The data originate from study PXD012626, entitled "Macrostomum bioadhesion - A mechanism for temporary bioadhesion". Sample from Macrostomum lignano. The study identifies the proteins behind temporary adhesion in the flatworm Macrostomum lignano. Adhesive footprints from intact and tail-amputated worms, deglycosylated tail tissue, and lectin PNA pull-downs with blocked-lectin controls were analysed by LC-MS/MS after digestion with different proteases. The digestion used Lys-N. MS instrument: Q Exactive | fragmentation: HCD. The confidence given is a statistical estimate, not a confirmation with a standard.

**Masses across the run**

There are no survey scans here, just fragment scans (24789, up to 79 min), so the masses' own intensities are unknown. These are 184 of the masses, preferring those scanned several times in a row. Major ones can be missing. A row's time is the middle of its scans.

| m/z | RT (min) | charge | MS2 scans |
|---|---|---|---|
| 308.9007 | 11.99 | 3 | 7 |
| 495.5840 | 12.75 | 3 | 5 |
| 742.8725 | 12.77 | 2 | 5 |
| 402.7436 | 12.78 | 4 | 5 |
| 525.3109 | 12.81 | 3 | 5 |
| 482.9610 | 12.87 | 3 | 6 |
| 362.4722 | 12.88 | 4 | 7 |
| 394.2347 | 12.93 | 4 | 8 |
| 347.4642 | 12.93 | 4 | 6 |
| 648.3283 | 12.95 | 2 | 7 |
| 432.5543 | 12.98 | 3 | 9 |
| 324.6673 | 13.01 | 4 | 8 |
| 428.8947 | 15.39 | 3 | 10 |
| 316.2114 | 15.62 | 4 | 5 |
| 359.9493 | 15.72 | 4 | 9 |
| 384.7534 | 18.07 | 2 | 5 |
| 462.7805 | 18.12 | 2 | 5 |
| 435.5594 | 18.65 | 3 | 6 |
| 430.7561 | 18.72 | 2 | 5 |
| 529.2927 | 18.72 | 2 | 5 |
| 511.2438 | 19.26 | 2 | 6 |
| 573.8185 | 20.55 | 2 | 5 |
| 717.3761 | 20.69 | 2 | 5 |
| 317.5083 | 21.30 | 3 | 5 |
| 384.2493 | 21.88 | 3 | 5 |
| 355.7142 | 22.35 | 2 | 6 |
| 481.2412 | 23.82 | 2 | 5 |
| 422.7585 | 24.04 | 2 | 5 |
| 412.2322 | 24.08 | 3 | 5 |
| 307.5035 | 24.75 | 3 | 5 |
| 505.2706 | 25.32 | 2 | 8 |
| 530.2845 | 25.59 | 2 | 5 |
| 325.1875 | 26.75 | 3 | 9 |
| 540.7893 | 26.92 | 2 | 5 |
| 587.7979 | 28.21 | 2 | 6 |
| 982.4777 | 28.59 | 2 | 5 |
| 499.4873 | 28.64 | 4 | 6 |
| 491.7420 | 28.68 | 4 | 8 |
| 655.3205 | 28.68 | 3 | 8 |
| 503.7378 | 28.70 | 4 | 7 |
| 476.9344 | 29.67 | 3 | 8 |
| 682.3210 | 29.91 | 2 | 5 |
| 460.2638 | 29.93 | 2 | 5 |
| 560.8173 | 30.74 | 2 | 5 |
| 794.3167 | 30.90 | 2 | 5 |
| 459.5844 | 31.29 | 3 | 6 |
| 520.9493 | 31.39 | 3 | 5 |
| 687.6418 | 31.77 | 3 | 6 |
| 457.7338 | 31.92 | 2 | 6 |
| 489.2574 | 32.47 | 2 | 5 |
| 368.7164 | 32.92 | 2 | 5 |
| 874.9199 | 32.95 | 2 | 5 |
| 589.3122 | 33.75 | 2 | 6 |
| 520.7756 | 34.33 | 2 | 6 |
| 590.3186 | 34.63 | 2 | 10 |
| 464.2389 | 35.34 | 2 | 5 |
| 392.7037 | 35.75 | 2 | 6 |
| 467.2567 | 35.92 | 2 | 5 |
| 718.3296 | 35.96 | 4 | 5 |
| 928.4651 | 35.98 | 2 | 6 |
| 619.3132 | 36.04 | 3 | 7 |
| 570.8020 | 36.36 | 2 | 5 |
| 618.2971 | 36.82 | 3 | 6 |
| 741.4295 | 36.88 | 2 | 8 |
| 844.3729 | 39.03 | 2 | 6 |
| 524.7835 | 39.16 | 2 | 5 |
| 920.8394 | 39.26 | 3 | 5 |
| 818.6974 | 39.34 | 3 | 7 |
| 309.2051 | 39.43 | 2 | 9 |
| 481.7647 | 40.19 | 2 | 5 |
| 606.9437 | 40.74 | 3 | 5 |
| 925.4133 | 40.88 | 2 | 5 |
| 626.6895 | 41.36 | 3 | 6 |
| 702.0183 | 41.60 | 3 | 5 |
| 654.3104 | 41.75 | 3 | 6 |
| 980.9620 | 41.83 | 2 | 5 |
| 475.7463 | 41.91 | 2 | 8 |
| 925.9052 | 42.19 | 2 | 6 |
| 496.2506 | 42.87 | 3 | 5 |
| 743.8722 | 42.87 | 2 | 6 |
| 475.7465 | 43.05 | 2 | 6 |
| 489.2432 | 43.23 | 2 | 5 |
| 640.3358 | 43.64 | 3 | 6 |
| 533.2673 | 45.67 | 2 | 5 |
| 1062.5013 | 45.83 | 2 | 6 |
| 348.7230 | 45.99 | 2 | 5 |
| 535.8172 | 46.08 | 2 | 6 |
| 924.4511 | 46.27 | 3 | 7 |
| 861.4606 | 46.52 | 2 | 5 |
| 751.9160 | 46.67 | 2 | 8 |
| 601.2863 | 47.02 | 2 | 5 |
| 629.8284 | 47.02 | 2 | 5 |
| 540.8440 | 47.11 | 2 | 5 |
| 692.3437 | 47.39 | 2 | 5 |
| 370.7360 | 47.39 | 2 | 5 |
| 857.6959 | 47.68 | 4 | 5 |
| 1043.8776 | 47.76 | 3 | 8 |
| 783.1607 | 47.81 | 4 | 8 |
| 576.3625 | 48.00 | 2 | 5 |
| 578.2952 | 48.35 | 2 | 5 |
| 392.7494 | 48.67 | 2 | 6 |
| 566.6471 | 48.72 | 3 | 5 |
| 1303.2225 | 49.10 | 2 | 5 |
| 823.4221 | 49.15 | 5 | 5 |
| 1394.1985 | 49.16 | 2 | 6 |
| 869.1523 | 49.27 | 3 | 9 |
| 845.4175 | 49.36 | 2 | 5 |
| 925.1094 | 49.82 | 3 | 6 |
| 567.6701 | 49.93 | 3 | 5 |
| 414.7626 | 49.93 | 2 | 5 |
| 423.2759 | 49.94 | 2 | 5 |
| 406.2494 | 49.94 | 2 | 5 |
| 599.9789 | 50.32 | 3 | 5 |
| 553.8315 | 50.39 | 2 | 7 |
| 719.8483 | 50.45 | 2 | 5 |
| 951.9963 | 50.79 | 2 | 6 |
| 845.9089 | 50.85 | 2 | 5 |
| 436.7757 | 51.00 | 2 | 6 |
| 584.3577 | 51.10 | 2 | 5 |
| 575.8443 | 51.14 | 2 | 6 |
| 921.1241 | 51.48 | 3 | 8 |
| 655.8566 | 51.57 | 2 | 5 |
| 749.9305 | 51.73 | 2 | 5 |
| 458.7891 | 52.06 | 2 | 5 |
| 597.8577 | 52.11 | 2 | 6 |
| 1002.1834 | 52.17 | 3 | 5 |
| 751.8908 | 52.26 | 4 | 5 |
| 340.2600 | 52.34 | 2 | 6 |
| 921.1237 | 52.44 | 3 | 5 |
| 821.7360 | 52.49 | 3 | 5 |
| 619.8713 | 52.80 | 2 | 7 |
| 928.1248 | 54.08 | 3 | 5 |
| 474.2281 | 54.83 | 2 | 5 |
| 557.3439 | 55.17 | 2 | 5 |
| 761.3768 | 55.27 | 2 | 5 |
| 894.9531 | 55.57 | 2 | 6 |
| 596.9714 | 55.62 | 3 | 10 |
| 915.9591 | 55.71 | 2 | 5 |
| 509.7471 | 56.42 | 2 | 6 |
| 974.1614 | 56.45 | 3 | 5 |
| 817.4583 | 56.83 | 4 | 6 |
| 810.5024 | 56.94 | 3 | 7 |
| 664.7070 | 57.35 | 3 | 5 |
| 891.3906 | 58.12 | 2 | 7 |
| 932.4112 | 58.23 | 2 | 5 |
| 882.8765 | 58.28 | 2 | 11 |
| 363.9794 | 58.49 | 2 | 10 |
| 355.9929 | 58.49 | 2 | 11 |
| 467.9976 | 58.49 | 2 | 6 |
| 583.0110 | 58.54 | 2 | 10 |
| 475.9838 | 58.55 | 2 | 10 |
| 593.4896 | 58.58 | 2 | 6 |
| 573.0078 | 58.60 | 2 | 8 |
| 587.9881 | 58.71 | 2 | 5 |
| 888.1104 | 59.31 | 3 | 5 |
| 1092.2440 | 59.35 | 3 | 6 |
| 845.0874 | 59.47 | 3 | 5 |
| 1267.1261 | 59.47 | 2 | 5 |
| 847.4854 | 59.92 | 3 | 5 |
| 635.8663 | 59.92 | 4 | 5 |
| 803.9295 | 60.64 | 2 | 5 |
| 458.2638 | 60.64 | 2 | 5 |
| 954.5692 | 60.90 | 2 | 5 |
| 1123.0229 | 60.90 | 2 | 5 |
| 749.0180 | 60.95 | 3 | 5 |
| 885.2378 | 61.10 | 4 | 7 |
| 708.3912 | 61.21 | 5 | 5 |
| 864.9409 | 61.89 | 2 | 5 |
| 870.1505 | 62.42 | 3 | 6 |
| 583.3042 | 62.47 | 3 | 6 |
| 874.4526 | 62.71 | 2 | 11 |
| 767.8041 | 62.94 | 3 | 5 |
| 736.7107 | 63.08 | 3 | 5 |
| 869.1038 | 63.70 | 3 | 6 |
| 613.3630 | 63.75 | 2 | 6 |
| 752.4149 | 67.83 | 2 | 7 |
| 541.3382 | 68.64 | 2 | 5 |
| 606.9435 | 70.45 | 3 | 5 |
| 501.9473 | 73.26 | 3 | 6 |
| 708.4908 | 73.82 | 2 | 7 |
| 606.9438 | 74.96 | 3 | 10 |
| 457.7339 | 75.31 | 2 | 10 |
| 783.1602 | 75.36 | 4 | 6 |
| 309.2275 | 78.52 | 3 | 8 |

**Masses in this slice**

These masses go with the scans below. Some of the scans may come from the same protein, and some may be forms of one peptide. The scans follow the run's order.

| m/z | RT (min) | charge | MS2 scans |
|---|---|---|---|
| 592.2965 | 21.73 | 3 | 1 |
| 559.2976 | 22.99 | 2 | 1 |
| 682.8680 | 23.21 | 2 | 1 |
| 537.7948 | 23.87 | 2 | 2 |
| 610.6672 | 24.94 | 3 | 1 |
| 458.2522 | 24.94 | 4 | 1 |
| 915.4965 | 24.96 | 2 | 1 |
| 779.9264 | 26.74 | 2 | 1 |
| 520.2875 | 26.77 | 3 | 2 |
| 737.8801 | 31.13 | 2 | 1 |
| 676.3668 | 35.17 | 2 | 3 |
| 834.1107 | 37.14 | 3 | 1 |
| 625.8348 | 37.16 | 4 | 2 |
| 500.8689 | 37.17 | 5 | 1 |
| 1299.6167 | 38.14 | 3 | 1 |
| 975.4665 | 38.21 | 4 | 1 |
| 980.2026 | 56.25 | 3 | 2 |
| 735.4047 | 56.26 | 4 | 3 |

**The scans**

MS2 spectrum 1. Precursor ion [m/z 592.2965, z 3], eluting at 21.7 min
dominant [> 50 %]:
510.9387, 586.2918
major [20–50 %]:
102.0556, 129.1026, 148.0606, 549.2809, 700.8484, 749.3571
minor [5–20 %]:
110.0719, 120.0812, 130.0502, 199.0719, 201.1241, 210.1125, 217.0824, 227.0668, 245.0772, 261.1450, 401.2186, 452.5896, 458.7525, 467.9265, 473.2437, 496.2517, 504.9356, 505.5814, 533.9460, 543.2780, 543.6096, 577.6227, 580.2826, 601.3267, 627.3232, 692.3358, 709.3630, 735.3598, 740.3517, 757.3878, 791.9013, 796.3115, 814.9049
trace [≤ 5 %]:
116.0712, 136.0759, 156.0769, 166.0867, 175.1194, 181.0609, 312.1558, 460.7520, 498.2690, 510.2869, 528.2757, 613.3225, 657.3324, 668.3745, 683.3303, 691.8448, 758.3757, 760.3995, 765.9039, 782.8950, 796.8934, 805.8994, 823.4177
Sequence: EDISERERTRAGNLE
Estimated probability: 99%
Marked peaks:
148.0606 → y1 +E
261.1450 → y2 +L
760.3995 → y7
458.7525 → y8^2 +R
601.3267 → y10^2 +RE
709.3630 → y12^2 +SE
473.2437 → y12^3
765.9039 → y13^2 +I
510.9387 → y13^3
823.4177 → y14^2 +D
549.2809 → y14^3
245.0772 → b2 +ED
700.8484 → b12^2
130.0502 → y1-H2O
657.3324 → y11-NH3^2
757.3878 → y13-NH3^2
814.9049 → y14-NH3^2
227.0668 → b2-H2O
691.8448 → b12-H2O^2
692.3358 → b12-NH3^2
749.3571 → b13-NH3^2
805.8994 → b14-NH3^2
102.0556 → a1
217.0824 → a2
586.2918 → p-H2O^3
201.1241 → IS internal

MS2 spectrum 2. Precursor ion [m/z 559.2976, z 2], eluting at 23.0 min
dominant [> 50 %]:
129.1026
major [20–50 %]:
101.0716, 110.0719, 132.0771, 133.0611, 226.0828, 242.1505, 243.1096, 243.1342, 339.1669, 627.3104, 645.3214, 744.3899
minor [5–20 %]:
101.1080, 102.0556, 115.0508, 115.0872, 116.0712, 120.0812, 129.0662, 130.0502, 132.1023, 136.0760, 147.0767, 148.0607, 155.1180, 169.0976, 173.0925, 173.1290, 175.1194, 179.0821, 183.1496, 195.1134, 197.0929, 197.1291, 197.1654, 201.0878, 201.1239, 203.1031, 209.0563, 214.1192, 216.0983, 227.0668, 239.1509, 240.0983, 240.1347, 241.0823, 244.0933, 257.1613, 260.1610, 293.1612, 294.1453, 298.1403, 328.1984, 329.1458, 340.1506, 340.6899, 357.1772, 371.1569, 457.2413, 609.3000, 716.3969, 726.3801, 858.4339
Sequence: KQAESTVNQL
Estimated probability: 99%
Marked peaks:
132.1023 → y1 +L
260.1610 → y2 +Q
257.1613 → b2 +KQ
328.1984 → b3 +A
457.2413 → b4 +E
645.3214 → b6 +ST
744.3899 → b7 +V
858.4339 → b8 +N
242.1505 → y2-H2O
243.1342 → y2-NH3
357.1772 → y3-NH3
239.1509 → b2-H2O
240.1347 → b2-NH3
627.3104 → b6-H2O
726.3801 → b7-H2O
101.1080 → a1
716.3969 → a7
329.1458 → QAE internal
101.0716 → Imm-Q
102.0556 → Imm-E

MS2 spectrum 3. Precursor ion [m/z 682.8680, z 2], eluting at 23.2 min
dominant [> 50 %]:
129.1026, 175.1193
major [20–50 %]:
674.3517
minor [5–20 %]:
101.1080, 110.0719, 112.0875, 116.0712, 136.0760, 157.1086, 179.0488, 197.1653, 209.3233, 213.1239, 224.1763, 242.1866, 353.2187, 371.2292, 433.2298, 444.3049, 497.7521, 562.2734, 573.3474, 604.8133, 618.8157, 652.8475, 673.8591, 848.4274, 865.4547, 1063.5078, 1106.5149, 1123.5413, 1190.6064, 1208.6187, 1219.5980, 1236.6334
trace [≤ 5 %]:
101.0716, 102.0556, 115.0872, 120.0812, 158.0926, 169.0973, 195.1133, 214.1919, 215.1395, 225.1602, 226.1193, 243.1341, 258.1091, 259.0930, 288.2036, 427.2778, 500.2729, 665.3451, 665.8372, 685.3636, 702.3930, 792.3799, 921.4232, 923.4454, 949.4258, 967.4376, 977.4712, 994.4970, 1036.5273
Sequence: KLEEYEEIRR
Estimated probability: 90%
Marked peaks:
175.1193 → y1 +R
444.3049 → y3 +IR
573.3474 → y4 +E
702.3930 → y5 +E
865.4547 → y6 +Y
433.2298 → y6^2
994.4970 → y7 +E
497.7521 → y7^2
1123.5413 → y8 +E
562.2734 → y8^2
1236.6334 → y9 +L
618.8157 → y9^2
242.1866 → b2 +KL
371.2292 → b3 +E
500.2729 → b4 +E
792.3799 → b6 +YE
921.4232 → b7 +E
1190.6064 → b9 +IR
157.1086 → y1-H2O
158.0926 → y1-NH3
427.2778 → y3-NH3
685.3636 → y5-NH3
848.4274 → y6-NH3
977.4712 → y7-NH3
1106.5149 → y8-NH3
1219.5980 → y9-NH3
224.1763 → b2-H2O
225.1602 → b2-NH3
353.2187 → b3-H2O
101.1080 → a1
214.1919 → a2
673.8591 → p-H2O^2
674.3517 → p-NH3^2
215.1395 → LE-CO internal
243.1341 → LE internal
259.0930 → EE internal
102.0556 → Imm-E
112.0875 → Imm-R-NH3
136.0760 → Imm-Y

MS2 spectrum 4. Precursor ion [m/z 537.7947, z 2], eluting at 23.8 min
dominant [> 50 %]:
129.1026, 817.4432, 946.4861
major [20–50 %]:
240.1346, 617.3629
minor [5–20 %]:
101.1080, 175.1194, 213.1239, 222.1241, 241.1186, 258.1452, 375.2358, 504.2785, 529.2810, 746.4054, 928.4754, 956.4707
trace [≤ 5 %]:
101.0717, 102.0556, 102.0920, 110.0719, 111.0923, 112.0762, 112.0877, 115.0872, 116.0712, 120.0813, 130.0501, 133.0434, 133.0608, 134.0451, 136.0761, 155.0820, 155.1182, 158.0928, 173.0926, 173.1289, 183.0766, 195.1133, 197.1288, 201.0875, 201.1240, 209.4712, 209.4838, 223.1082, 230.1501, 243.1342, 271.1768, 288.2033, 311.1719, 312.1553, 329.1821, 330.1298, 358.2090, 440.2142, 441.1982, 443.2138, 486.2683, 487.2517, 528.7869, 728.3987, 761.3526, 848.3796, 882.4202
Sequence: KEAELESLR
Estimated probability: 99%
Marked peaks:
175.1194 → y1 +R
288.2033 → y2 +L
375.2358 → y3 +S
504.2785 → y4 +E
617.3629 → y5 +L
746.4054 → y6 +E
817.4432 → y7 +A
946.4861 → y8 +E
258.1452 → b2 +KE
329.1821 → b3 +A
158.0928 → y1-NH3
271.1768 → y2-NH3
358.2090 → y3-NH3
486.2683 → y4-H2O
487.2517 → y4-NH3
728.3987 → y6-H2O
928.4754 → y8-H2O
240.1346 → b2-H2O
241.1186 → b2-NH3
311.1719 → b3-H2O
312.1553 → b3-NH3
440.2142 → b4-H2O
441.1982 → b4-NH3
101.1080 → a1
230.1501 → a2
528.7869 → p-H2O^2
529.2810 → p-NH3^2
173.0926 → EA-CO internal
173.1289 → SL-CO internal
183.0766 → EA-H2O internal
201.0875 → EA internal
201.1240 → SL internal
243.1342 → EL internal
330.1298 → EAE internal
443.2138 → EAEL internal
102.0556 → Imm-E
112.0877 → Imm-R-NH3

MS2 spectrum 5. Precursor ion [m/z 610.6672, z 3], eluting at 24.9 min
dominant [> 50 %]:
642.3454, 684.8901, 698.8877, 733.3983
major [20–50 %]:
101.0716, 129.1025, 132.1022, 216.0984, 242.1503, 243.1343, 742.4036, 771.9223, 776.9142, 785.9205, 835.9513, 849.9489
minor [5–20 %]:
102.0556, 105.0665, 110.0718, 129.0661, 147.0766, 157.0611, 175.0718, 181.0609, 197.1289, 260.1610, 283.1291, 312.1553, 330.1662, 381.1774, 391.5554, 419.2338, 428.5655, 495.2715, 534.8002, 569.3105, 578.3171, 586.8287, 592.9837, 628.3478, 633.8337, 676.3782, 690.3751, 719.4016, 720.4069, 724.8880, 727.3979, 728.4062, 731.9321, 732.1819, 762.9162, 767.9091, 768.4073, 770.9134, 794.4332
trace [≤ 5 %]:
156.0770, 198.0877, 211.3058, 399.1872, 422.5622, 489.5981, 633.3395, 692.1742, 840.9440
Sequence: KRAALERENSQLSSQL
Estimated probability: 90%
Marked peaks:
132.1022 → y1 +L
260.1610 → y2 +Q
534.8002 → b9^2
578.3171 → b10^2 +S
642.3454 → b11^2 +Q
698.8877 → b12^2 +L
742.4036 → b13^2 +S
785.9205 → b14^2 +S
849.9489 → b15^2 +Q
242.1503 → y2-H2O
243.1343 → y2-NH3
330.1662 → y3-NH3
569.3105 → b10-H2O^2
633.3395 → b11-H2O^2
633.8337 → b11-NH3^2
690.3751 → b12-NH3^2
733.3983 → b13-H2O^2
776.9142 → b14-H2O^2
840.9440 → b15-H2O^2
147.0766 → SS-CO internal
157.0611 → SS-H2O internal
175.0718 → SS internal
198.0877 → SQ-H2O internal
216.0984 → SQ internal
101.0716 → Imm-Q
102.0556 → Imm-E

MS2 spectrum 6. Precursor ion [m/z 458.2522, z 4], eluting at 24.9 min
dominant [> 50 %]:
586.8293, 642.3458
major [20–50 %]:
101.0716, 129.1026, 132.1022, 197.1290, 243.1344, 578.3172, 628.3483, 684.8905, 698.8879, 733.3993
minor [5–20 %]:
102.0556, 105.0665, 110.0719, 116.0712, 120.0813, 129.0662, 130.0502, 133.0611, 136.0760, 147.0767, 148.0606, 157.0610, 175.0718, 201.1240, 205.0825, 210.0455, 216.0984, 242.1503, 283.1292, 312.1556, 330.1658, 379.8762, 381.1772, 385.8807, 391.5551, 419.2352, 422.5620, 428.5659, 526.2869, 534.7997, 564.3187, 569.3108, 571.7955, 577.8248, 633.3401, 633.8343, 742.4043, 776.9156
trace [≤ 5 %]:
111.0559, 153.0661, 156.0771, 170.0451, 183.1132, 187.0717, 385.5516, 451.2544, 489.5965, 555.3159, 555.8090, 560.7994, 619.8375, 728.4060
Same neutral mass as scan 5, in a different charge state and at about the same time. Recurring here: scan 5's b9^2, b10^2, b11^2, b12^2, b13^2 and y1.
Sequence: KRAALERENSQLSSQL
Estimated probability: 90%
Marked peaks:
132.1022 → y1 +L
534.7997 → b9^2
578.3172 → b10^2 +S
385.8807 → b10^3
642.3458 → b11^2 +Q
428.5659 → b11^3
698.8879 → b12^2 +L
742.4043 → b13^2 +S
242.1503 → y2-H2O
243.1344 → y2-NH3
330.1658 → y3-NH3
526.2869 → b9-NH3^2
569.3108 → b10-H2O^2
633.3401 → b11-H2O^2
633.8343 → b11-NH3^2
733.3993 → b13-H2O^2
776.9156 → b14-H2O^2
147.0767 → SS-CO internal
157.0610 → SS-H2O internal
175.0718 → SS internal
183.1132 → LS-H2O internal
201.1240 → LS internal
216.0984 → SQ internal
101.0716 → Imm-Q
102.0556 → Imm-E

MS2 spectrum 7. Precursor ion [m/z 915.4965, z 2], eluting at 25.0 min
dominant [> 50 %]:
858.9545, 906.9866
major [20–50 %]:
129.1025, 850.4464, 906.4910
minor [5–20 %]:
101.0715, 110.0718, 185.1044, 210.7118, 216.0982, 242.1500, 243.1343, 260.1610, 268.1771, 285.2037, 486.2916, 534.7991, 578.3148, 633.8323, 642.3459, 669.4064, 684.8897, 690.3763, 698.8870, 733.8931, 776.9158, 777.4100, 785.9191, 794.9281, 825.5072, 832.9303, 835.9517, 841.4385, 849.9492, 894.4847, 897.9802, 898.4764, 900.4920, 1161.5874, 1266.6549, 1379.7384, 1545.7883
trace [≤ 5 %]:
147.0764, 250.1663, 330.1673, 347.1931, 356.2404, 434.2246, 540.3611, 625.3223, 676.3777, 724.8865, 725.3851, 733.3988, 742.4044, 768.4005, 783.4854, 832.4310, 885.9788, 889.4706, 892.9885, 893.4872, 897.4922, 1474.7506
Same neutral mass as scan 6, at another charge and at about the same time. The peaks in common include scan 6's b9^2, b10^2, b11^2, b12^2 and b13^2.
Sequence: KRAALERENSQLSSQL
Estimated probability: 99%
Marked peaks:
260.1610 → y2 +QL
347.1931 → y3 +S
434.2246 → y4 +S
1161.5874 → y10
1474.7506 → y13 +ALE
1545.7883 → y14 +A
285.2037 → b2 +KR
356.2404 → b3 +A
540.3611 → b5 +AL
669.4064 → b6 +E
825.5072 → b7 +R
534.7991 → b9^2 +EN
578.3148 → b10^2 +S
642.3459 → b11^2 +Q
698.8870 → b12^2 +L
742.4044 → b13^2 +S
785.9191 → b14^2 +S
849.9492 → b15^2 +Q
242.1500 → y2-H2O
243.1343 → y2-NH3
330.1673 → y3-NH3
268.1771 → b2-NH3
1266.6549 → b11-NH3
633.8323 → b11-NH3^2
1379.7384 → b12-NH3
690.3763 → b12-NH3^2
733.3988 → b13-H2O^2
733.8931 → b13-NH3^2
776.9158 → b14-H2O^2
777.4100 → b14-NH3^2
841.4385 → b15-NH3^2
906.4910 → p-H2O^2
906.9866 → p-NH3^2
216.0982 → SQ internal
101.0715 → Imm-Q
850.4464 → b15^2 isotope

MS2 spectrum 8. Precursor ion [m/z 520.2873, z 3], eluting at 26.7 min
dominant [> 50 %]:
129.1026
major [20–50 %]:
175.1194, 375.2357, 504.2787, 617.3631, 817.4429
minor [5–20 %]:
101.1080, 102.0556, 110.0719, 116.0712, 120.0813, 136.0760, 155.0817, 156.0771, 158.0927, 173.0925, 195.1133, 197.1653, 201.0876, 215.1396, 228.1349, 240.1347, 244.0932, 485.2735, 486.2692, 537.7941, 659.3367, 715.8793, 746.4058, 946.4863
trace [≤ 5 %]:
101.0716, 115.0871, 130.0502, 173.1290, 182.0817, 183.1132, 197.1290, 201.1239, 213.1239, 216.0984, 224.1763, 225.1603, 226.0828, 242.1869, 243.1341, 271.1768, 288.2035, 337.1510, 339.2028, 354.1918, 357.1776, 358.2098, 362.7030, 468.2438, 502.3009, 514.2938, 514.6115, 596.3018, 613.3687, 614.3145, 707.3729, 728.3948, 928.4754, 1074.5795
Against scan 4, the neutral mass is about 484.27 Da heavier. Shared peaks include scan 4's y1, y2, y3, y4, y5, y6, y7 and y8.
Sequence: KLNEKEAELESLR
Estimated probability: 99%
Marked peaks:
175.1194 → y1 +R
288.2035 → y2 +L
375.2357 → y3 +S
504.2787 → y4 +E
617.3631 → y5 +L
746.4058 → y6 +E
817.4429 → y7 +A
946.4863 → y8 +E
1074.5795 → y9 +K
537.7941 → y9^2
659.3367 → y11^2 +NE
715.8793 → y12^2 +L
242.1869 → b2 +KL
485.2735 → b4 +NE
613.3687 → b5 +K
158.0927 → y1-NH3
271.1768 → y2-NH3
358.2098 → y3-NH3
486.2692 → y4-H2O
728.3948 → y6-H2O
928.4754 → y8-H2O
707.3729 → y12-NH3^2
224.1763 → b2-H2O
225.1603 → b2-NH3
339.2028 → b3-NH3
468.2438 → b4-NH3
362.7030 → b6-H2O^2
101.1080 → a1
514.6115 → p-NH3^3
173.0925 → EA-CO internal
173.1290 → SL-CO internal
183.1132 → SL-H2O internal
201.0876 → EA internal
201.1239 → SL internal
215.1396 → EL-CO internal
216.0984 → NE-CO internal
226.0828 → NE-H2O internal
228.1349 → LN internal
243.1341 → EL internal
244.0932 → NE internal
357.1776 → LNE internal
102.0556 → Imm-E

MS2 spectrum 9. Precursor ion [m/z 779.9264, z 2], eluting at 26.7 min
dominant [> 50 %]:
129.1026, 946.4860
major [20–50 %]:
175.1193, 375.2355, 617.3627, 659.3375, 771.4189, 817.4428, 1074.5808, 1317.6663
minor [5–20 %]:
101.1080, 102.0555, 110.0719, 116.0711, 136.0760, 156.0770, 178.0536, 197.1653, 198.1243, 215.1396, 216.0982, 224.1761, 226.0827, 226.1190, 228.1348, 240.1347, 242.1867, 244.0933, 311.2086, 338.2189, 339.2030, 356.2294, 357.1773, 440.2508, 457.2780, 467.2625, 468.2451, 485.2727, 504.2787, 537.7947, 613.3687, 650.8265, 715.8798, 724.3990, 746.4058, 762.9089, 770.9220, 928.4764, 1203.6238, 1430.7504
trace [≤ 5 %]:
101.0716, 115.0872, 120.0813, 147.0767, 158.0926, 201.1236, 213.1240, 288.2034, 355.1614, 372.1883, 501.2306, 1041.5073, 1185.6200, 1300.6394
Same neutral mass as scan 8, in a different charge state and at about the same time. Recurring here: scan 8's y5, y6, y7, y8, y9, y9^2, y11^2 and y12^2.
Sequence: KLNEKEAELESLR
Estimated probability: 99%
Marked peaks:
175.1193 → y1 +R
288.2034 → y2 +L
375.2355 → y3 +S
504.2787 → y4 +E
617.3627 → y5 +L
746.4058 → y6 +E
817.4428 → y7 +A
946.4860 → y8 +E
1074.5808 → y9 +K
537.7947 → y9^2
1203.6238 → y10 +E
1317.6663 → y11 +N
659.3375 → y11^2
1430.7504 → y12 +L
715.8798 → y12^2
242.1867 → b2 +KL
356.2294 → b3 +N
485.2727 → b4 +E
613.3687 → b5 +K
158.0926 → y1-NH3
928.4764 → y8-H2O
1185.6200 → y10-H2O
1300.6394 → y11-NH3
650.8265 → y11-NH3^2
224.1761 → b2-H2O
338.2189 → b3-H2O
339.2030 → b3-NH3
467.2625 → b4-H2O
468.2451 → b4-NH3
724.3990 → b6-H2O
101.1080 → a1
457.2780 → a4
770.9220 → p-H2O^2
771.4189 → p-NH3^2
201.1236 → SL internal
216.0982 → NE-CO internal
226.0827 → NE-H2O internal
228.1348 → LN internal
244.0933 → NE internal
357.1773 → LNE internal
372.1883 → NEK internal
501.2306 → NEKE internal
102.0555 → Imm-E

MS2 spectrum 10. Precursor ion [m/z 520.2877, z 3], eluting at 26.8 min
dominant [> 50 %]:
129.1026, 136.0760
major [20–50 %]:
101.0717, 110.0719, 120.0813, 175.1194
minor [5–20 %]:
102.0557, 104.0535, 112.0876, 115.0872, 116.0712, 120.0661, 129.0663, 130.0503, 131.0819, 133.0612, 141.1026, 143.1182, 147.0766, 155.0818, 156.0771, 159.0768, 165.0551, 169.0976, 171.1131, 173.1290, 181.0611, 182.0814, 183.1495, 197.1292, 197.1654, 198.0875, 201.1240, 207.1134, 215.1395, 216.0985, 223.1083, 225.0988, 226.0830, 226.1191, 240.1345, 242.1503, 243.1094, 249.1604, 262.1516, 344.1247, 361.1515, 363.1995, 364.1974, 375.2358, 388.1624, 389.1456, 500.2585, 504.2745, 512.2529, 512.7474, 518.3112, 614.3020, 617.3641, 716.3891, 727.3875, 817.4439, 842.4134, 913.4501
The same precursor as scan 8 and at about the same time. Recurring here: scan 8's y1, y3, y4, y5 and y7.
Sequence: KLNEKEAELESLR
Estimated probability: 90%
Marked peaks:
175.1194 → y1 +R
375.2358 → y3 +SL
504.2745 → y4 +E
617.3641 → y5 +L
817.4439 → y7 +AE
363.1995 → b6-NH3^2
102.0557 → Imm-E
112.0876 → Imm-R-NH3

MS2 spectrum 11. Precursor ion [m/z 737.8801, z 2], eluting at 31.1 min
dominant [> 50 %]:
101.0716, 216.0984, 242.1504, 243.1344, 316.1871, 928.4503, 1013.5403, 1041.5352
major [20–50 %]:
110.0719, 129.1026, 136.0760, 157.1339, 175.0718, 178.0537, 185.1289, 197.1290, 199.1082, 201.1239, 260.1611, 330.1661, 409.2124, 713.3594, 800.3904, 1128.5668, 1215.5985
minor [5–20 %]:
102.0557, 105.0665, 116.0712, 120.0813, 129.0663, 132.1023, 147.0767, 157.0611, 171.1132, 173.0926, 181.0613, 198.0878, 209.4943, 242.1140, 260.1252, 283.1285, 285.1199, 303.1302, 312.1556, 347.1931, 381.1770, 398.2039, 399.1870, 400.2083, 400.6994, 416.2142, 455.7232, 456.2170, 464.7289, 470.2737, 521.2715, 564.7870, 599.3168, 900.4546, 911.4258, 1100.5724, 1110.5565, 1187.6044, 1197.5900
Against scan 7, this peptide measures about 355.23 Da lighter. The peaks in common include scan 7's y2 and y3. Shifted by that mass, divided by the ion's charge: scan 7's b5 to 185.1289 (b2 here), b7 to 470.2737 (b4 here), b10^2 to 400.6994 (b7^2 here), b11^2 to 464.7289 (b8^2 here), b12^2 to 521.2715 (b9^2 here).
Sequence: ALERENSQLSSQL
Estimated probability: 99%
Marked peaks:
132.1023 → y1 +L
260.1611 → y2 +Q
347.1931 → y3 +S
185.1289 → b2 +AL
470.2737 → b4 +ER
599.3168 → b5 +E
713.3594 → b6 +N
800.3904 → b7 +S
400.6994 → b7^2
928.4503 → b8 +Q
464.7289 → b8^2
1041.5352 → b9 +L
521.2715 → b9^2
1128.5668 → b10 +S
564.7870 → b10^2
1215.5985 → b11 +S
242.1504 → y2-H2O
243.1344 → y2-NH3
330.1661 → y3-NH3
416.2142 → y4-H2O
911.4258 → b8-NH3
455.7232 → b8-H2O^2
456.2170 → b8-NH3^2
1110.5565 → b10-H2O
1197.5900 → b11-H2O
157.1339 → a2
900.4546 → a8
1013.5403 → a9
1100.5724 → a10
1187.6044 → a11
147.0767 → SS-CO internal
157.0611 → SS-H2O internal
175.0718 → SS internal
198.0878 → SQ-H2O internal
201.1239 → LS internal
216.0984 → SQ internal
285.1199 → SSQ-H2O internal
303.1302 → SSQ internal
101.0716 → Imm-Q
102.0557 → Imm-E

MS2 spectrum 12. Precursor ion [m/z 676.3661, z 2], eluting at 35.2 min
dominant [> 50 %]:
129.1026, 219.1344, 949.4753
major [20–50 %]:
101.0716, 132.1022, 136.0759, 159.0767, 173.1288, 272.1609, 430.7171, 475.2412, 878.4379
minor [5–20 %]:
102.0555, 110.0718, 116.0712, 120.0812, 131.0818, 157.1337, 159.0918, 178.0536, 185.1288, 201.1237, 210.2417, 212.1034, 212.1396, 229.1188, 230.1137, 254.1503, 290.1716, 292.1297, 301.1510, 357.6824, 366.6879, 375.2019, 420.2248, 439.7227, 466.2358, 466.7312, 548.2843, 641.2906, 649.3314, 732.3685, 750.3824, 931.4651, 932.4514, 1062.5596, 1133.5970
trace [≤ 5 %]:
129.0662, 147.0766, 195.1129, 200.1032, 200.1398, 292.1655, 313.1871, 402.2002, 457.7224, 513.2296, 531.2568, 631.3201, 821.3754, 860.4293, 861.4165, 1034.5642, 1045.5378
Sequence: KYQQTTQALASL
Estimated probability: 99%
Marked peaks:
132.1022 → y1 +L
219.1344 → y2 +S
290.1716 → y3 +A
292.1655 → b2 +KY
420.2248 → b3 +Q
548.2843 → b4 +Q
649.3314 → b5 +T
750.3824 → b6 +T
878.4379 → b7 +Q
439.7227 → b7^2
949.4753 → b8 +A
475.2412 → b8^2
1062.5596 → b9 +L
1133.5970 → b10 +A
201.1237 → y2-H2O
272.1609 → y3-H2O
531.2568 → b4-NH3
631.3201 → b5-H2O
732.3685 → b6-H2O
366.6879 → b6-H2O^2
860.4293 → b7-H2O
861.4165 → b7-NH3
430.7171 → b7-H2O^2
931.4651 → b8-H2O
932.4514 → b8-NH3
466.2358 → b8-H2O^2
466.7312 → b8-NH3^2
1045.5378 → b9-NH3
1034.5642 → a9
131.0818 → AS-CO internal
157.1337 → AL-CO internal
159.0767 → AS internal
185.1288 → AL internal
200.1032 → QA internal
212.1034 → QT-H2O internal
230.1137 → QT internal
292.1297 → YQ internal
301.1510 → TQA internal
313.1871 → QAL internal
402.2002 → TTQA internal
101.0716 → Imm-Q
136.0759 → Imm-Y

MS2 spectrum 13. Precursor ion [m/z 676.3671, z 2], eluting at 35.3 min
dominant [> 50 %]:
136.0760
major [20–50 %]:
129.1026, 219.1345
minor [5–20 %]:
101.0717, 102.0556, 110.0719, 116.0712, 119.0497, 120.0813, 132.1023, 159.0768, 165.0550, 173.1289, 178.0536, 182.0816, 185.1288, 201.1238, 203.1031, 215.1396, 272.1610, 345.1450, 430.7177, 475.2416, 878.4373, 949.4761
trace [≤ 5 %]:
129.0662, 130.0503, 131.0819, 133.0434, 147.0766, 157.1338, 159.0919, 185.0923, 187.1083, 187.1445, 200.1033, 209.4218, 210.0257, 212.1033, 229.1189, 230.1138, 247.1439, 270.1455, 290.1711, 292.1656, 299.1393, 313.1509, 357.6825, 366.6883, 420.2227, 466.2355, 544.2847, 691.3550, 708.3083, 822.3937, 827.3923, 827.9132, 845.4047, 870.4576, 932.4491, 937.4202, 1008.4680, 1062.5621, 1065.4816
The same precursor as scan 12 and at about the same time. Recurring here: scan 12's b3, b7, b8, b8^2, b9, y1, y2 and y3.
Sequence: KYQQTTQALASL
Estimated probability: 99%
Marked peaks:
132.1023 → y1 +L
219.1345 → y2 +S
290.1711 → y3 +A
292.1656 → b2 +KY
420.2227 → b3 +Q
878.4373 → b7
949.4761 → b8 +A
475.2416 → b8^2
1062.5621 → b9 +L
201.1238 → y2-H2O
272.1610 → y3-H2O
366.6883 → b6-H2O^2
430.7177 → b7-H2O^2
932.4491 → b8-NH3
466.2355 → b8-H2O^2
131.0819 → AS-CO internal
157.1338 → AL-CO internal
159.0768 → AS internal
185.0923 → TT-H2O internal
185.1288 → AL internal
200.1033 → QA internal
203.1031 → TT internal
212.1033 → QT-H2O internal
230.1138 → QT internal
101.0717 → Imm-Q
136.0760 → Imm-Y

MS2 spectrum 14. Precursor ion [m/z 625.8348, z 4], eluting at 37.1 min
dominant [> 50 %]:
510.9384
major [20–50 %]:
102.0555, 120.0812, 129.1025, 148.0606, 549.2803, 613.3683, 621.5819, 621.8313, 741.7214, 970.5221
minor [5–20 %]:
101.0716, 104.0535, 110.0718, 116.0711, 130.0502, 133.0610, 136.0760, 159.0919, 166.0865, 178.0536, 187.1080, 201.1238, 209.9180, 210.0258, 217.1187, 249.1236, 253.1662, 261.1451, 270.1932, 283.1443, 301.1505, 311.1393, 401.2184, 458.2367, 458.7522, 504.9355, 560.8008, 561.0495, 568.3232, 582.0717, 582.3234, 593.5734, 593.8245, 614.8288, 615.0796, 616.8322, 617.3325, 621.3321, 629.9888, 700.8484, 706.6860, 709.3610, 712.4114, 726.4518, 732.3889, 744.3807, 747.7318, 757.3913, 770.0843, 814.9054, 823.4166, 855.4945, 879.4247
Compared with scan 1, the neutral mass is about 725.44 Da heavier. Shared peaks include that scan's y1, y2, y8^2, y12^2, y13^3, y14^2 and y14^3. Moved by the same mass: that scan's b2 to 970.5221 (b8 here).
Sequence: IRITELEDISERERTRAGNLE
Estimated probability: 99%
Marked peaks:
148.0606 → y1 +E
261.1451 → y2 +L
458.7522 → y8^2
401.2184 → y10^3 +RE
709.3610 → y12^2 +SE
510.9384 → y13^3 +I
823.4166 → y14^2 +D
549.2803 → y14^3
629.9888 → y16^3 +LE
706.6860 → y18^3 +TE
744.3807 → y19^3 +I
270.1932 → b2 +IR
613.3683 → b5 +ITE
726.4518 → b6 +L
855.4945 → b7 +E
970.5221 → b8 +D
130.0502 → y1-H2O
700.8484 → y12-NH3^2
757.3913 → y13-NH3^2
814.9054 → y14-NH3^2
879.4247 → y15-NH3^2
253.1662 → b2-NH3
621.3321 → p-H2O^4
621.5819 → p-NH3^4
201.1238 → IS internal
102.0555 → Imm-E
621.8313 → p-NH3^4 isotope

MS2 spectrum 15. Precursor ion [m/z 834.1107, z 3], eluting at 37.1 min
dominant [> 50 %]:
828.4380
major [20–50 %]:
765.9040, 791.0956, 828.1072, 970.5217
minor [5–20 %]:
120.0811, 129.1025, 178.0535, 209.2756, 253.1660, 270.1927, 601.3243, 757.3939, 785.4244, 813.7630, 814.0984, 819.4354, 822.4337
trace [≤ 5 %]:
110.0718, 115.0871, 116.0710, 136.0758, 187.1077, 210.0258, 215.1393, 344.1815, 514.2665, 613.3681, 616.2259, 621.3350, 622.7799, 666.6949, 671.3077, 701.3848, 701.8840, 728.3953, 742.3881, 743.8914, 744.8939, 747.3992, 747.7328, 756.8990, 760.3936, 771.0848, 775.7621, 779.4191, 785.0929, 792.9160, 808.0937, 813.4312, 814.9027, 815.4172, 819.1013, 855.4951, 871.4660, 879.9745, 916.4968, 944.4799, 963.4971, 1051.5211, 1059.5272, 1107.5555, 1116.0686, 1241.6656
Same neutral mass as scan 14, at another charge and at about the same time. Recurring here: that scan's b2, b5, b7 and b8.
Sequence: IRITELEDISERERTRAGNLE
Estimated probability: 90%
Marked peaks:
760.3936 → y7
916.4968 → y8 +R
601.3243 → y10^2 +RE
765.9040 → y13^2 +ISE
944.4799 → y16^2 +LED
1059.5272 → y18^2 +TE
1116.0686 → y19^2 +I
270.1927 → b2 +IR
613.3681 → b5 +ITE
855.4951 → b7 +LE
970.5217 → b8 +D
728.3953 → b12^2
792.9160 → b13^2 +E
742.3881 → y7-H2O
514.2665 → y9-H2O^2
756.8990 → y13-H2O^2
757.3939 → y13-NH3^2
814.9027 → y14-NH3^2
1107.5555 → y19-NH3^2
253.1660 → b2-NH3
828.1072 → p-H2O^3
828.4380 → p-NH3^3
215.1393 → IT internal
344.1815 → ITE internal

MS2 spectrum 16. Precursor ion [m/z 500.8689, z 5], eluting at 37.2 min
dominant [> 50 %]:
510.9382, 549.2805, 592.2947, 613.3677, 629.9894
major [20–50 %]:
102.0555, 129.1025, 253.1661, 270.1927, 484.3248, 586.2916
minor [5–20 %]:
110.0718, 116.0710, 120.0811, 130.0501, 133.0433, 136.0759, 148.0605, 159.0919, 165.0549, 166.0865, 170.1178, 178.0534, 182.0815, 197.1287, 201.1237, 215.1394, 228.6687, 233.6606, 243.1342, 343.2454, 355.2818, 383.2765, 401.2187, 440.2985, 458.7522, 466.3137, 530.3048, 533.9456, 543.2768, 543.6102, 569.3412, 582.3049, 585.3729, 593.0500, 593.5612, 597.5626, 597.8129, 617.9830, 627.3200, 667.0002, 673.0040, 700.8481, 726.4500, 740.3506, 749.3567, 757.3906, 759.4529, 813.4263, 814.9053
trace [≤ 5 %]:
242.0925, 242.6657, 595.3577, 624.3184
The same neutral mass as scan 14, in a different charge state and at about the same time. The peaks in common include scan 14's b5, b6, y1, y8^2, y10^3, y13^3, y14^3 and y16^3.
Sequence: IRITELEDISERERTRAGNLE
Estimated probability: 99%
Marked peaks:
148.0605 → y1 +E
458.7522 → y8^2
401.2187 → y10^3 +RE
510.9382 → y13^3 +ISE
549.2805 → y14^3 +D
592.2947 → y15^3 +E
629.9894 → y16^3 +L
673.0040 → y17^3 +E
270.1927 → b2 +IR
383.2765 → b3 +I
484.3248 → b4 +T
242.6657 → b4^2
613.3677 → b5 +E
726.4500 → b6 +L
130.0501 → y1-H2O
243.1342 → y2-H2O
700.8481 → y12-NH3^2
757.3906 → y13-NH3^2
814.9053 → y14-NH3^2
253.1661 → b2-NH3
466.3137 → b4-H2O
233.6606 → b4-H2O^2
595.3577 → b5-H2O
355.2818 → a3
585.3729 → a5
197.1287 → IT-H2O internal
201.1237 → IS internal
215.1394 → IT internal
102.0555 → Imm-E

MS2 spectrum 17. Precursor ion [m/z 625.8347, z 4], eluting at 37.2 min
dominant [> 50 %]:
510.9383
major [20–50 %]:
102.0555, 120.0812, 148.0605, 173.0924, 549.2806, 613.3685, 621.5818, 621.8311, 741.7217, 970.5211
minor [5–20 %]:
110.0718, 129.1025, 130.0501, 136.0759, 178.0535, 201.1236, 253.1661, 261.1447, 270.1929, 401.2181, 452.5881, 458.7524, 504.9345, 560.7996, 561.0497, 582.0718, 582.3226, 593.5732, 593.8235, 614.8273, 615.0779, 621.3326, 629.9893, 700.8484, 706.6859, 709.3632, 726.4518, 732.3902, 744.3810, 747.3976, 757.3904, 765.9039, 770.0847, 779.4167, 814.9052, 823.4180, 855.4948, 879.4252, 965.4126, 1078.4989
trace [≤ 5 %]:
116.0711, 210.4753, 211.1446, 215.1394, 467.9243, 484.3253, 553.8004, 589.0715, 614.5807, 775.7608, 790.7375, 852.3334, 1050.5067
The same precursor as scan 14 and at about the same time. Shared peaks include scan 14's y10^3, y12^2, y13^3, y14^2, y14^3, y16^3, y18^3 and y19^3.
Sequence: IRITELEDISERERTRAGNLE
Estimated probability: 99%
Marked peaks:
148.0605 → y1 +E
261.1447 → y2 +L
458.7524 → y8^2
401.2181 → y10^3 +RE
709.3632 → y12^2 +SE
765.9039 → y13^2 +I
510.9383 → y13^3
823.4180 → y14^2 +D
549.2806 → y14^3
629.9893 → y16^3 +LE
706.6859 → y18^3 +TE
744.3810 → y19^3 +I
270.1929 → b2 +IR
484.3253 → b4 +IT
613.3685 → b5 +E
726.4518 → b6 +L
855.4948 → b7 +E
970.5211 → b8 +D
747.3976 → b19^3
130.0501 → y1-H2O
700.8484 → y12-NH3^2
757.3904 → y13-NH3^2
814.9052 → y14-NH3^2
879.4252 → y15-NH3^2
253.1661 → b2-NH3
621.3326 → p-H2O^4
621.5818 → p-NH3^4
201.1236 → IS internal
215.1394 → IT internal
102.0555 → Imm-E
621.8311 → p-NH3^4 isotope

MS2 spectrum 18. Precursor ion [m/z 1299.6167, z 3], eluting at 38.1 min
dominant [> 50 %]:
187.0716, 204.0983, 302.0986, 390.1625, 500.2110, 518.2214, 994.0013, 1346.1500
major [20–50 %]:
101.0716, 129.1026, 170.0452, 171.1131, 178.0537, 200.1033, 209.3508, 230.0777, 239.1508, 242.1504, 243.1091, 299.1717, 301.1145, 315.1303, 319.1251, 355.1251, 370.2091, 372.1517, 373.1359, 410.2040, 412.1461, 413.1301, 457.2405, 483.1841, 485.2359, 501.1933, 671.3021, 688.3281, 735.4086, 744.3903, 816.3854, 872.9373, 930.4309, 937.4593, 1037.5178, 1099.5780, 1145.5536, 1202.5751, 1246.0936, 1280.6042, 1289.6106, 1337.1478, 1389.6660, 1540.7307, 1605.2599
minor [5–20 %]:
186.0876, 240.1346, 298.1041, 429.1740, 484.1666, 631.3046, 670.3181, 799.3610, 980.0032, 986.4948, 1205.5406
Sequence: KQAESTVNQLTIRC(+57.02)DELSSENSSLSSTNQGLQADNA with an M+1 precursor
Estimated probability: 99%
Marked peaks:
204.0983 → y2 +NA
319.1251 → y3 +D
390.1625 → y4 +A
518.2214 → y5 +Q
631.3046 → y6 +L
688.3281 → y7 +G
816.3854 → y8 +Q
930.4309 → y9 +N
1205.5406 → y12 +SST
457.2405 → b4
744.3903 → b7 +STV
986.4948 → b9 +NQ
1099.5780 → b10 +L
735.4086 → b13^2 +TIR
872.9373 → b15^2 +C(+57.02)D
937.4593 → b16^2 +E
994.0013 → b17^2 +L
1037.5178 → b18^2 +S
1145.5536 → b20^2 +SE
1202.5751 → b21^2 +N
1246.0936 → b22^2 +S
1289.6106 → b23^2 +S
1346.1500 → b24^2 +L
1389.6660 → b25^2 +S
1540.7307 → b28^2 +STN
186.0876 → y2-H2O
187.0716 → y2-NH3
301.1145 → y3-H2O
302.0986 → y3-NH3
372.1517 → y4-H2O
373.1359 → y4-NH3
500.2110 → y5-H2O
501.1933 → y5-NH3
670.3181 → y7-H2O
671.3021 → y7-NH3
799.3610 → y8-NH3
239.1508 → b2-H2O
240.1346 → b2-NH3
485.2359 → b9-NH3^2
1280.6042 → b23-H2O^2
1337.1478 → b24-H2O^2
171.1131 → GL internal
200.1033 → QA internal
230.0777 → DN internal
242.1504 → QL internal
243.1091 → NQ internal
299.1717 → QGL internal
315.1303 → QAD internal
370.2091 → GLQA internal
429.1740 → QADN internal
101.0716 → Imm-Q

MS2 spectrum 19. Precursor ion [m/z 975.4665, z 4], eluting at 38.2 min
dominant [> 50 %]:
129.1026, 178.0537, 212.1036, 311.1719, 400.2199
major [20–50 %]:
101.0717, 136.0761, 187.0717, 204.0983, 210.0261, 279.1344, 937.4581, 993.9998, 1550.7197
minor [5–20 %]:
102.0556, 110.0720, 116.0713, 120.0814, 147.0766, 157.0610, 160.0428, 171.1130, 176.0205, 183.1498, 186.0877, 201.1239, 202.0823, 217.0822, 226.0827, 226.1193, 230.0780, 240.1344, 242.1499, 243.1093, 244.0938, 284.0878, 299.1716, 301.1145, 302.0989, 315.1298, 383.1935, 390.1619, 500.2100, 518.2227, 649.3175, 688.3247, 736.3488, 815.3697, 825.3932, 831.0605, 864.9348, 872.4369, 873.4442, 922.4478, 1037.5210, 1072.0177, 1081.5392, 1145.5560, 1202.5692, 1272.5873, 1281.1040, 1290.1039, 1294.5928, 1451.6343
Sequence: KQAESTVNQLTIRC(+57.02)DELSSENSSLSSTNQGLQADNA with an M+3 precursor
Estimated probability: 90%
Marked peaks:
204.0983 → y2 +NA
390.1619 → y4 +AD
518.2227 → y5 +Q
688.3247 → y7 +GL
937.4581 → b16^2
993.9998 → b17^2 +L
1037.5210 → b18^2 +S
1145.5560 → b20^2 +SE
1202.5692 → b21^2 +N
831.0605 → b22^3 +S
186.0877 → y2-H2O
187.0717 → y2-NH3
301.1145 → y3-H2O
302.0989 → y3-NH3
500.2100 → y5-H2O
240.1344 → b2-NH3
311.1719 → b3-NH3
1072.0177 → b19-H2O^2
1281.1040 → b23-NH3^2
299.1716 → QGL internal
315.1298 → QAD internal
101.0717 → Imm-Q
102.0556 → Imm-E

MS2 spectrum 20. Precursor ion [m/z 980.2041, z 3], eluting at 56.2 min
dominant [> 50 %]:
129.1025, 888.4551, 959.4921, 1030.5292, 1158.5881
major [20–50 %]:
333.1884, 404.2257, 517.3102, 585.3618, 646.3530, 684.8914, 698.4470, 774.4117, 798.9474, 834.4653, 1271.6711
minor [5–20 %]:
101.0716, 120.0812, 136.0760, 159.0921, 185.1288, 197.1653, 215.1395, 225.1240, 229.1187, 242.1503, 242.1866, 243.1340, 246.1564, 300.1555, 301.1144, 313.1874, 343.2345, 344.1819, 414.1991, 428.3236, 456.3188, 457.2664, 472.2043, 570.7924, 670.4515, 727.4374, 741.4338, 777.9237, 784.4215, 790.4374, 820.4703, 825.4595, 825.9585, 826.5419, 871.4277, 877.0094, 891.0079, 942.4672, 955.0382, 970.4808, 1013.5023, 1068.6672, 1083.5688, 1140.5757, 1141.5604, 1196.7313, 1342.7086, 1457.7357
Sequence: KLTLEIKELQGDIDALQAANQELASRA
Estimated probability: 99%
Marked peaks:
246.1564 → y2 +RA
333.1884 → y3 +S
404.2257 → y4 +A
517.3102 → y5 +L
646.3530 → y6 +E
774.4117 → y7 +Q
888.4551 → y8 +N
959.4921 → y9 +A
1030.5292 → y10 +A
1158.5881 → y11 +Q
1271.6711 → y12 +L
1342.7086 → y13 +A
1457.7357 → y14 +D
242.1866 → b2 +KL
343.2345 → b3 +T
456.3188 → b4 +L
585.3618 → b5 +E
698.4470 → b6 +I
826.5419 → b7 +K
1068.6672 → b9 +EL
1196.7313 → b10 +Q
684.8914 → b12^2 +GD
741.4338 → b13^2 +I
798.9474 → b14^2 +D
834.4653 → b15^2 +A
891.0079 → b16^2 +L
955.0382 → b17^2 +Q
871.4277 → y8-NH3
942.4672 → y9-NH3
1013.5023 → y10-NH3
1140.5757 → y11-H2O
1141.5604 → y11-NH3
570.7924 → y11-H2O^2
790.4374 → b14-NH3^2
825.4595 → b15-H2O^2
825.9585 → b15-NH3^2
428.3236 → a4
670.4515 → a6
185.1288 → AL internal
215.1395 → LT internal
225.1240 → LE-H2O internal
229.1187 → DI internal
242.1503 → LQ internal
243.1340 → LE internal
300.1555 → IDA internal
301.1144 → QGD internal
313.1874 → ALQ internal
344.1819 → TLE internal
414.1991 → LQGD internal
457.2664 → LTLE internal
101.0716 → Imm-Q

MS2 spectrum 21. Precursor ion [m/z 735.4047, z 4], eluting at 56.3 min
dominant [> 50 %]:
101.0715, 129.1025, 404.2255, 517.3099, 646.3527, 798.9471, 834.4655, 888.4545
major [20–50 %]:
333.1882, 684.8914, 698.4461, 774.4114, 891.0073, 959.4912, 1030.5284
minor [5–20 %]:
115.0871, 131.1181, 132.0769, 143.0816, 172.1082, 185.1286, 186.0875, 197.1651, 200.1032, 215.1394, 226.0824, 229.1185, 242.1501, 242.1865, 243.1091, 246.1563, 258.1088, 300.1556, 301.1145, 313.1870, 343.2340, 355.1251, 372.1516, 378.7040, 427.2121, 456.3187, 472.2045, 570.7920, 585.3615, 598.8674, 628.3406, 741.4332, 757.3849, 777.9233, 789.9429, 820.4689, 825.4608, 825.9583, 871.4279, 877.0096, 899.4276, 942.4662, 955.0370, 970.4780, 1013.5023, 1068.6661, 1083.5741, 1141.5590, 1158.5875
Same neutral mass as scan 20, at another charge and at about the same time. The peaks in common include scan 20's y4, y5, y6, y7, y8, y9, y10 and y11.
Sequence: KLTLEIKELQGDIDALQAANQELASRA
Estimated probability: 99%
Marked peaks:
246.1563 → y2 +RA
333.1882 → y3 +S
404.2255 → y4 +A
517.3099 → y5 +L
646.3527 → y6 +E
774.4114 → y7 +Q
888.4545 → y8 +N
959.4912 → y9 +A
1030.5284 → y10 +A
1158.5875 → y11 +Q
242.1865 → b2 +KL
343.2340 → b3 +T
456.3187 → b4 +L
585.3615 → b5 +E
698.4461 → b6 +I
1068.6661 → b9 +KEL
598.8674 → b10^2 +Q
684.8914 → b12^2 +GD
741.4332 → b13^2 +I
798.9471 → b14^2 +D
834.4655 → b15^2 +A
891.0073 → b16^2 +L
955.0370 → b17^2 +Q
628.3406 → y6-H2O
757.3849 → y7-NH3
378.7040 → y7-H2O^2
871.4279 → y8-NH3
942.4662 → y9-NH3
1013.5023 → y10-NH3
1141.5590 → y11-NH3
570.7920 → y11-H2O^2
789.9429 → b14-H2O^2
825.4608 → b15-H2O^2
825.9583 → b15-NH3^2
115.0871 → AA-CO internal
143.0816 → AA internal
172.1082 → QA-CO internal
185.1286 → AL internal
186.0875 → QG internal
200.1032 → QA internal
215.1394 → LT internal
229.1185 → DI internal
242.1501 → LQ internal
243.1091 → NQ internal
258.1088 → QE internal
300.1556 → IDA internal
301.1145 → QGD internal
313.1870 → ALQ internal
372.1516 → NQE internal
101.0715 → Imm-Q

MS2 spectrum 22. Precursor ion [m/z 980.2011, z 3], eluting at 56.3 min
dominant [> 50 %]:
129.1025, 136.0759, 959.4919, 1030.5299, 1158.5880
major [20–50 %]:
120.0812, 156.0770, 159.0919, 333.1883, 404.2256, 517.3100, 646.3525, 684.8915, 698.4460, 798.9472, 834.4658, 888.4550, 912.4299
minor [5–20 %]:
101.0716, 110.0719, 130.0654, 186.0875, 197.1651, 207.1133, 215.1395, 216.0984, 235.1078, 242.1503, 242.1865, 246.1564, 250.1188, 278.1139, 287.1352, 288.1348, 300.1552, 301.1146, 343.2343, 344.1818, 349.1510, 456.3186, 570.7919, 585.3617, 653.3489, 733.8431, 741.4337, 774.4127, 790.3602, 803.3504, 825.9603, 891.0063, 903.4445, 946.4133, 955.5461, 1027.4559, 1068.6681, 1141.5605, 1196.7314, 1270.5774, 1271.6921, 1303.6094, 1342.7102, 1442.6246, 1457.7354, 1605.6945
Same neutral mass as scan 21, at another charge and at about the same time. The peaks in common include scan 21's y4, y5, y6, y7, y8, y9, y10 and y11.
Sequence: KLTLEIKELQGDIDALQAANQELASRA
Estimated probability: 99%
Marked peaks:
246.1564 → y2 +RA
333.1883 → y3 +S
404.2256 → y4 +A
517.3100 → y5 +L
646.3525 → y6 +E
774.4127 → y7 +Q
888.4550 → y8 +N
959.4919 → y9 +A
1030.5299 → y10 +A
1158.5880 → y11 +Q
1342.7102 → y13 +AL
1457.7354 → y14 +D
242.1865 → b2 +KL
343.2343 → b3 +T
456.3186 → b4 +L
585.3617 → b5 +E
698.4460 → b6 +I
1068.6681 → b9 +KEL
1196.7314 → b10 +Q
684.8915 → b12^2 +GD
741.4337 → b13^2 +I
798.9472 → b14^2 +D
834.4658 → b15^2 +A
891.0063 → b16^2 +L
1141.5605 → y11-NH3
570.7919 → y11-H2O^2
825.9603 → b15-NH3^2
186.0875 → QG internal
215.1395 → LT internal
242.1503 → LQ internal
300.1552 → IDA internal
301.1146 → QGD internal
344.1818 → TLE internal
101.0716 → Imm-Q

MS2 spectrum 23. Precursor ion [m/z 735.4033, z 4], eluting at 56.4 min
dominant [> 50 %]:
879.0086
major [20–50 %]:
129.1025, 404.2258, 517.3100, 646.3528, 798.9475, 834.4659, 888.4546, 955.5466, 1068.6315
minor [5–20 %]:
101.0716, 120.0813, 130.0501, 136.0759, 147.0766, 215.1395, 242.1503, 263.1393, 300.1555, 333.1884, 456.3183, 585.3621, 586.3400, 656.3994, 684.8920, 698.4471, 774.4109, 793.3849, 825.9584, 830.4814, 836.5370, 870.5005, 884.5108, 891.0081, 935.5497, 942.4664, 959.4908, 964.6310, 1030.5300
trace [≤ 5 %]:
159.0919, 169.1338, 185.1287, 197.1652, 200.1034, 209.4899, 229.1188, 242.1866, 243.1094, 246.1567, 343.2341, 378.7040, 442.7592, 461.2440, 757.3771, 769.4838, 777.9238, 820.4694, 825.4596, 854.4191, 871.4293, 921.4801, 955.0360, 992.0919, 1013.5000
Same neutral mass as scan 22, in a different charge state and at about the same time. The peaks in common include that scan's y3, y4, y5, y6, y7, y8, y9 and y10.
Sequence: KLTLEIKELQGDIDALQAANQELASRA
Estimated probability: 99%
Marked peaks:
246.1567 → y2 +RA
333.1884 → y3 +S
404.2258 → y4 +A
517.3100 → y5 +L
646.3528 → y6 +E
774.4109 → y7 +Q
888.4546 → y8 +N
959.4908 → y9 +A
1030.5300 → y10 +A
242.1866 → b2 +KL
343.2341 → b3 +T
456.3183 → b4 +L
585.3621 → b5 +E
698.4471 → b6 +I
684.8920 → b12^2
798.9475 → b14^2 +ID
834.4659 → b15^2 +A
891.0081 → b16^2 +L
955.0360 → b17^2 +Q
378.7040 → y7-H2O^2
871.4293 → y8-NH3
942.4664 → y9-NH3
1013.5000 → y10-NH3
825.4596 → b15-H2O^2
825.9584 → b15-NH3^2
300.1555 → IDA internal
101.0716 → Imm-Q

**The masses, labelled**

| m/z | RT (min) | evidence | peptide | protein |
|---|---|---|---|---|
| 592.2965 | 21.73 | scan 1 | EDISERERTRAGNLE | Uncharacterized protein (A0A267EM05) |
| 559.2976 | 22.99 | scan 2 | KQAESTVNQL | Uncharacterized protein (A0A267EM05) |
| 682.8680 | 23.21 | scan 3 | KLEEYEEIRR | Uncharacterized protein (A0A267EM05) |
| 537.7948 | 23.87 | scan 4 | KEAELESLR | Uncharacterized protein (A0A267EM05) |
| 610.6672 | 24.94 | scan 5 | KRAALERENSQLSSQL | Uncharacterized protein (A0A267EM05) |
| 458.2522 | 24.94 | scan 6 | KRAALERENSQLSSQL | Uncharacterized protein (A0A267EM05) |
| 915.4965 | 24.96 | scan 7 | KRAALERENSQLSSQL | Uncharacterized protein (A0A267EM05) |
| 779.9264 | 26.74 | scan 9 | KLNEKEAELESLR | Uncharacterized protein (A0A267EM05) |
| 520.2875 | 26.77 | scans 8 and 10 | KLNEKEAELESLR | Uncharacterized protein (A0A267EM05) |
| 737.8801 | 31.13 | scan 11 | ALERENSQLSSQL | Uncharacterized protein (A0A267EM05) |
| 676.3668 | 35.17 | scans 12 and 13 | KYQQTTQALASL | Uncharacterized protein (A0A267EM05) |
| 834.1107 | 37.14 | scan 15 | IRITELEDISERERTRAGNLE | Uncharacterized protein (A0A267EM05) |
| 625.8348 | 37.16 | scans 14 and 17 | IRITELEDISERERTRAGNLE | Uncharacterized protein (A0A267EM05) |
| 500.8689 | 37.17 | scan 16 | IRITELEDISERERTRAGNLE | Uncharacterized protein (A0A267EM05) |
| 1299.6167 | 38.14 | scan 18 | KQAESTVNQLTIRC(+57.02)DELSSENSSLSSTNQGLQADNA with an M+1 precursor | Uncharacterized protein (A0A267EM05) |
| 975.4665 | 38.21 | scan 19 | KQAESTVNQLTIRC(+57.02)DELSSENSSLSSTNQGLQADNA with an M+3 precursor | Uncharacterized protein (A0A267EM05) |
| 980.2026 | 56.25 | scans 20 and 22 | KLTLEIKELQGDIDALQAANQELASRA | Uncharacterized protein (A0A267EM05) |
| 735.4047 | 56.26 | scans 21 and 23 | KLTLEIKELQGDIDALQAANQELASRA | Uncharacterized protein (A0A267EM05) |

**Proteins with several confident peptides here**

- Scans 1, 2, 3, 4, 5, 6, 7, 8, 9, 10, 11, 12, 13, 14, 15, 16, 17, 18, 19, 20, 21, 22 and 23: 11 peptides of Uncharacterized protein (BOX15_Mlig010720g2, A0A267EM05). These scans cover residues 325-334, 338-358, 363-425, 437-452, 500-511 and 518-530 of its 894 residues.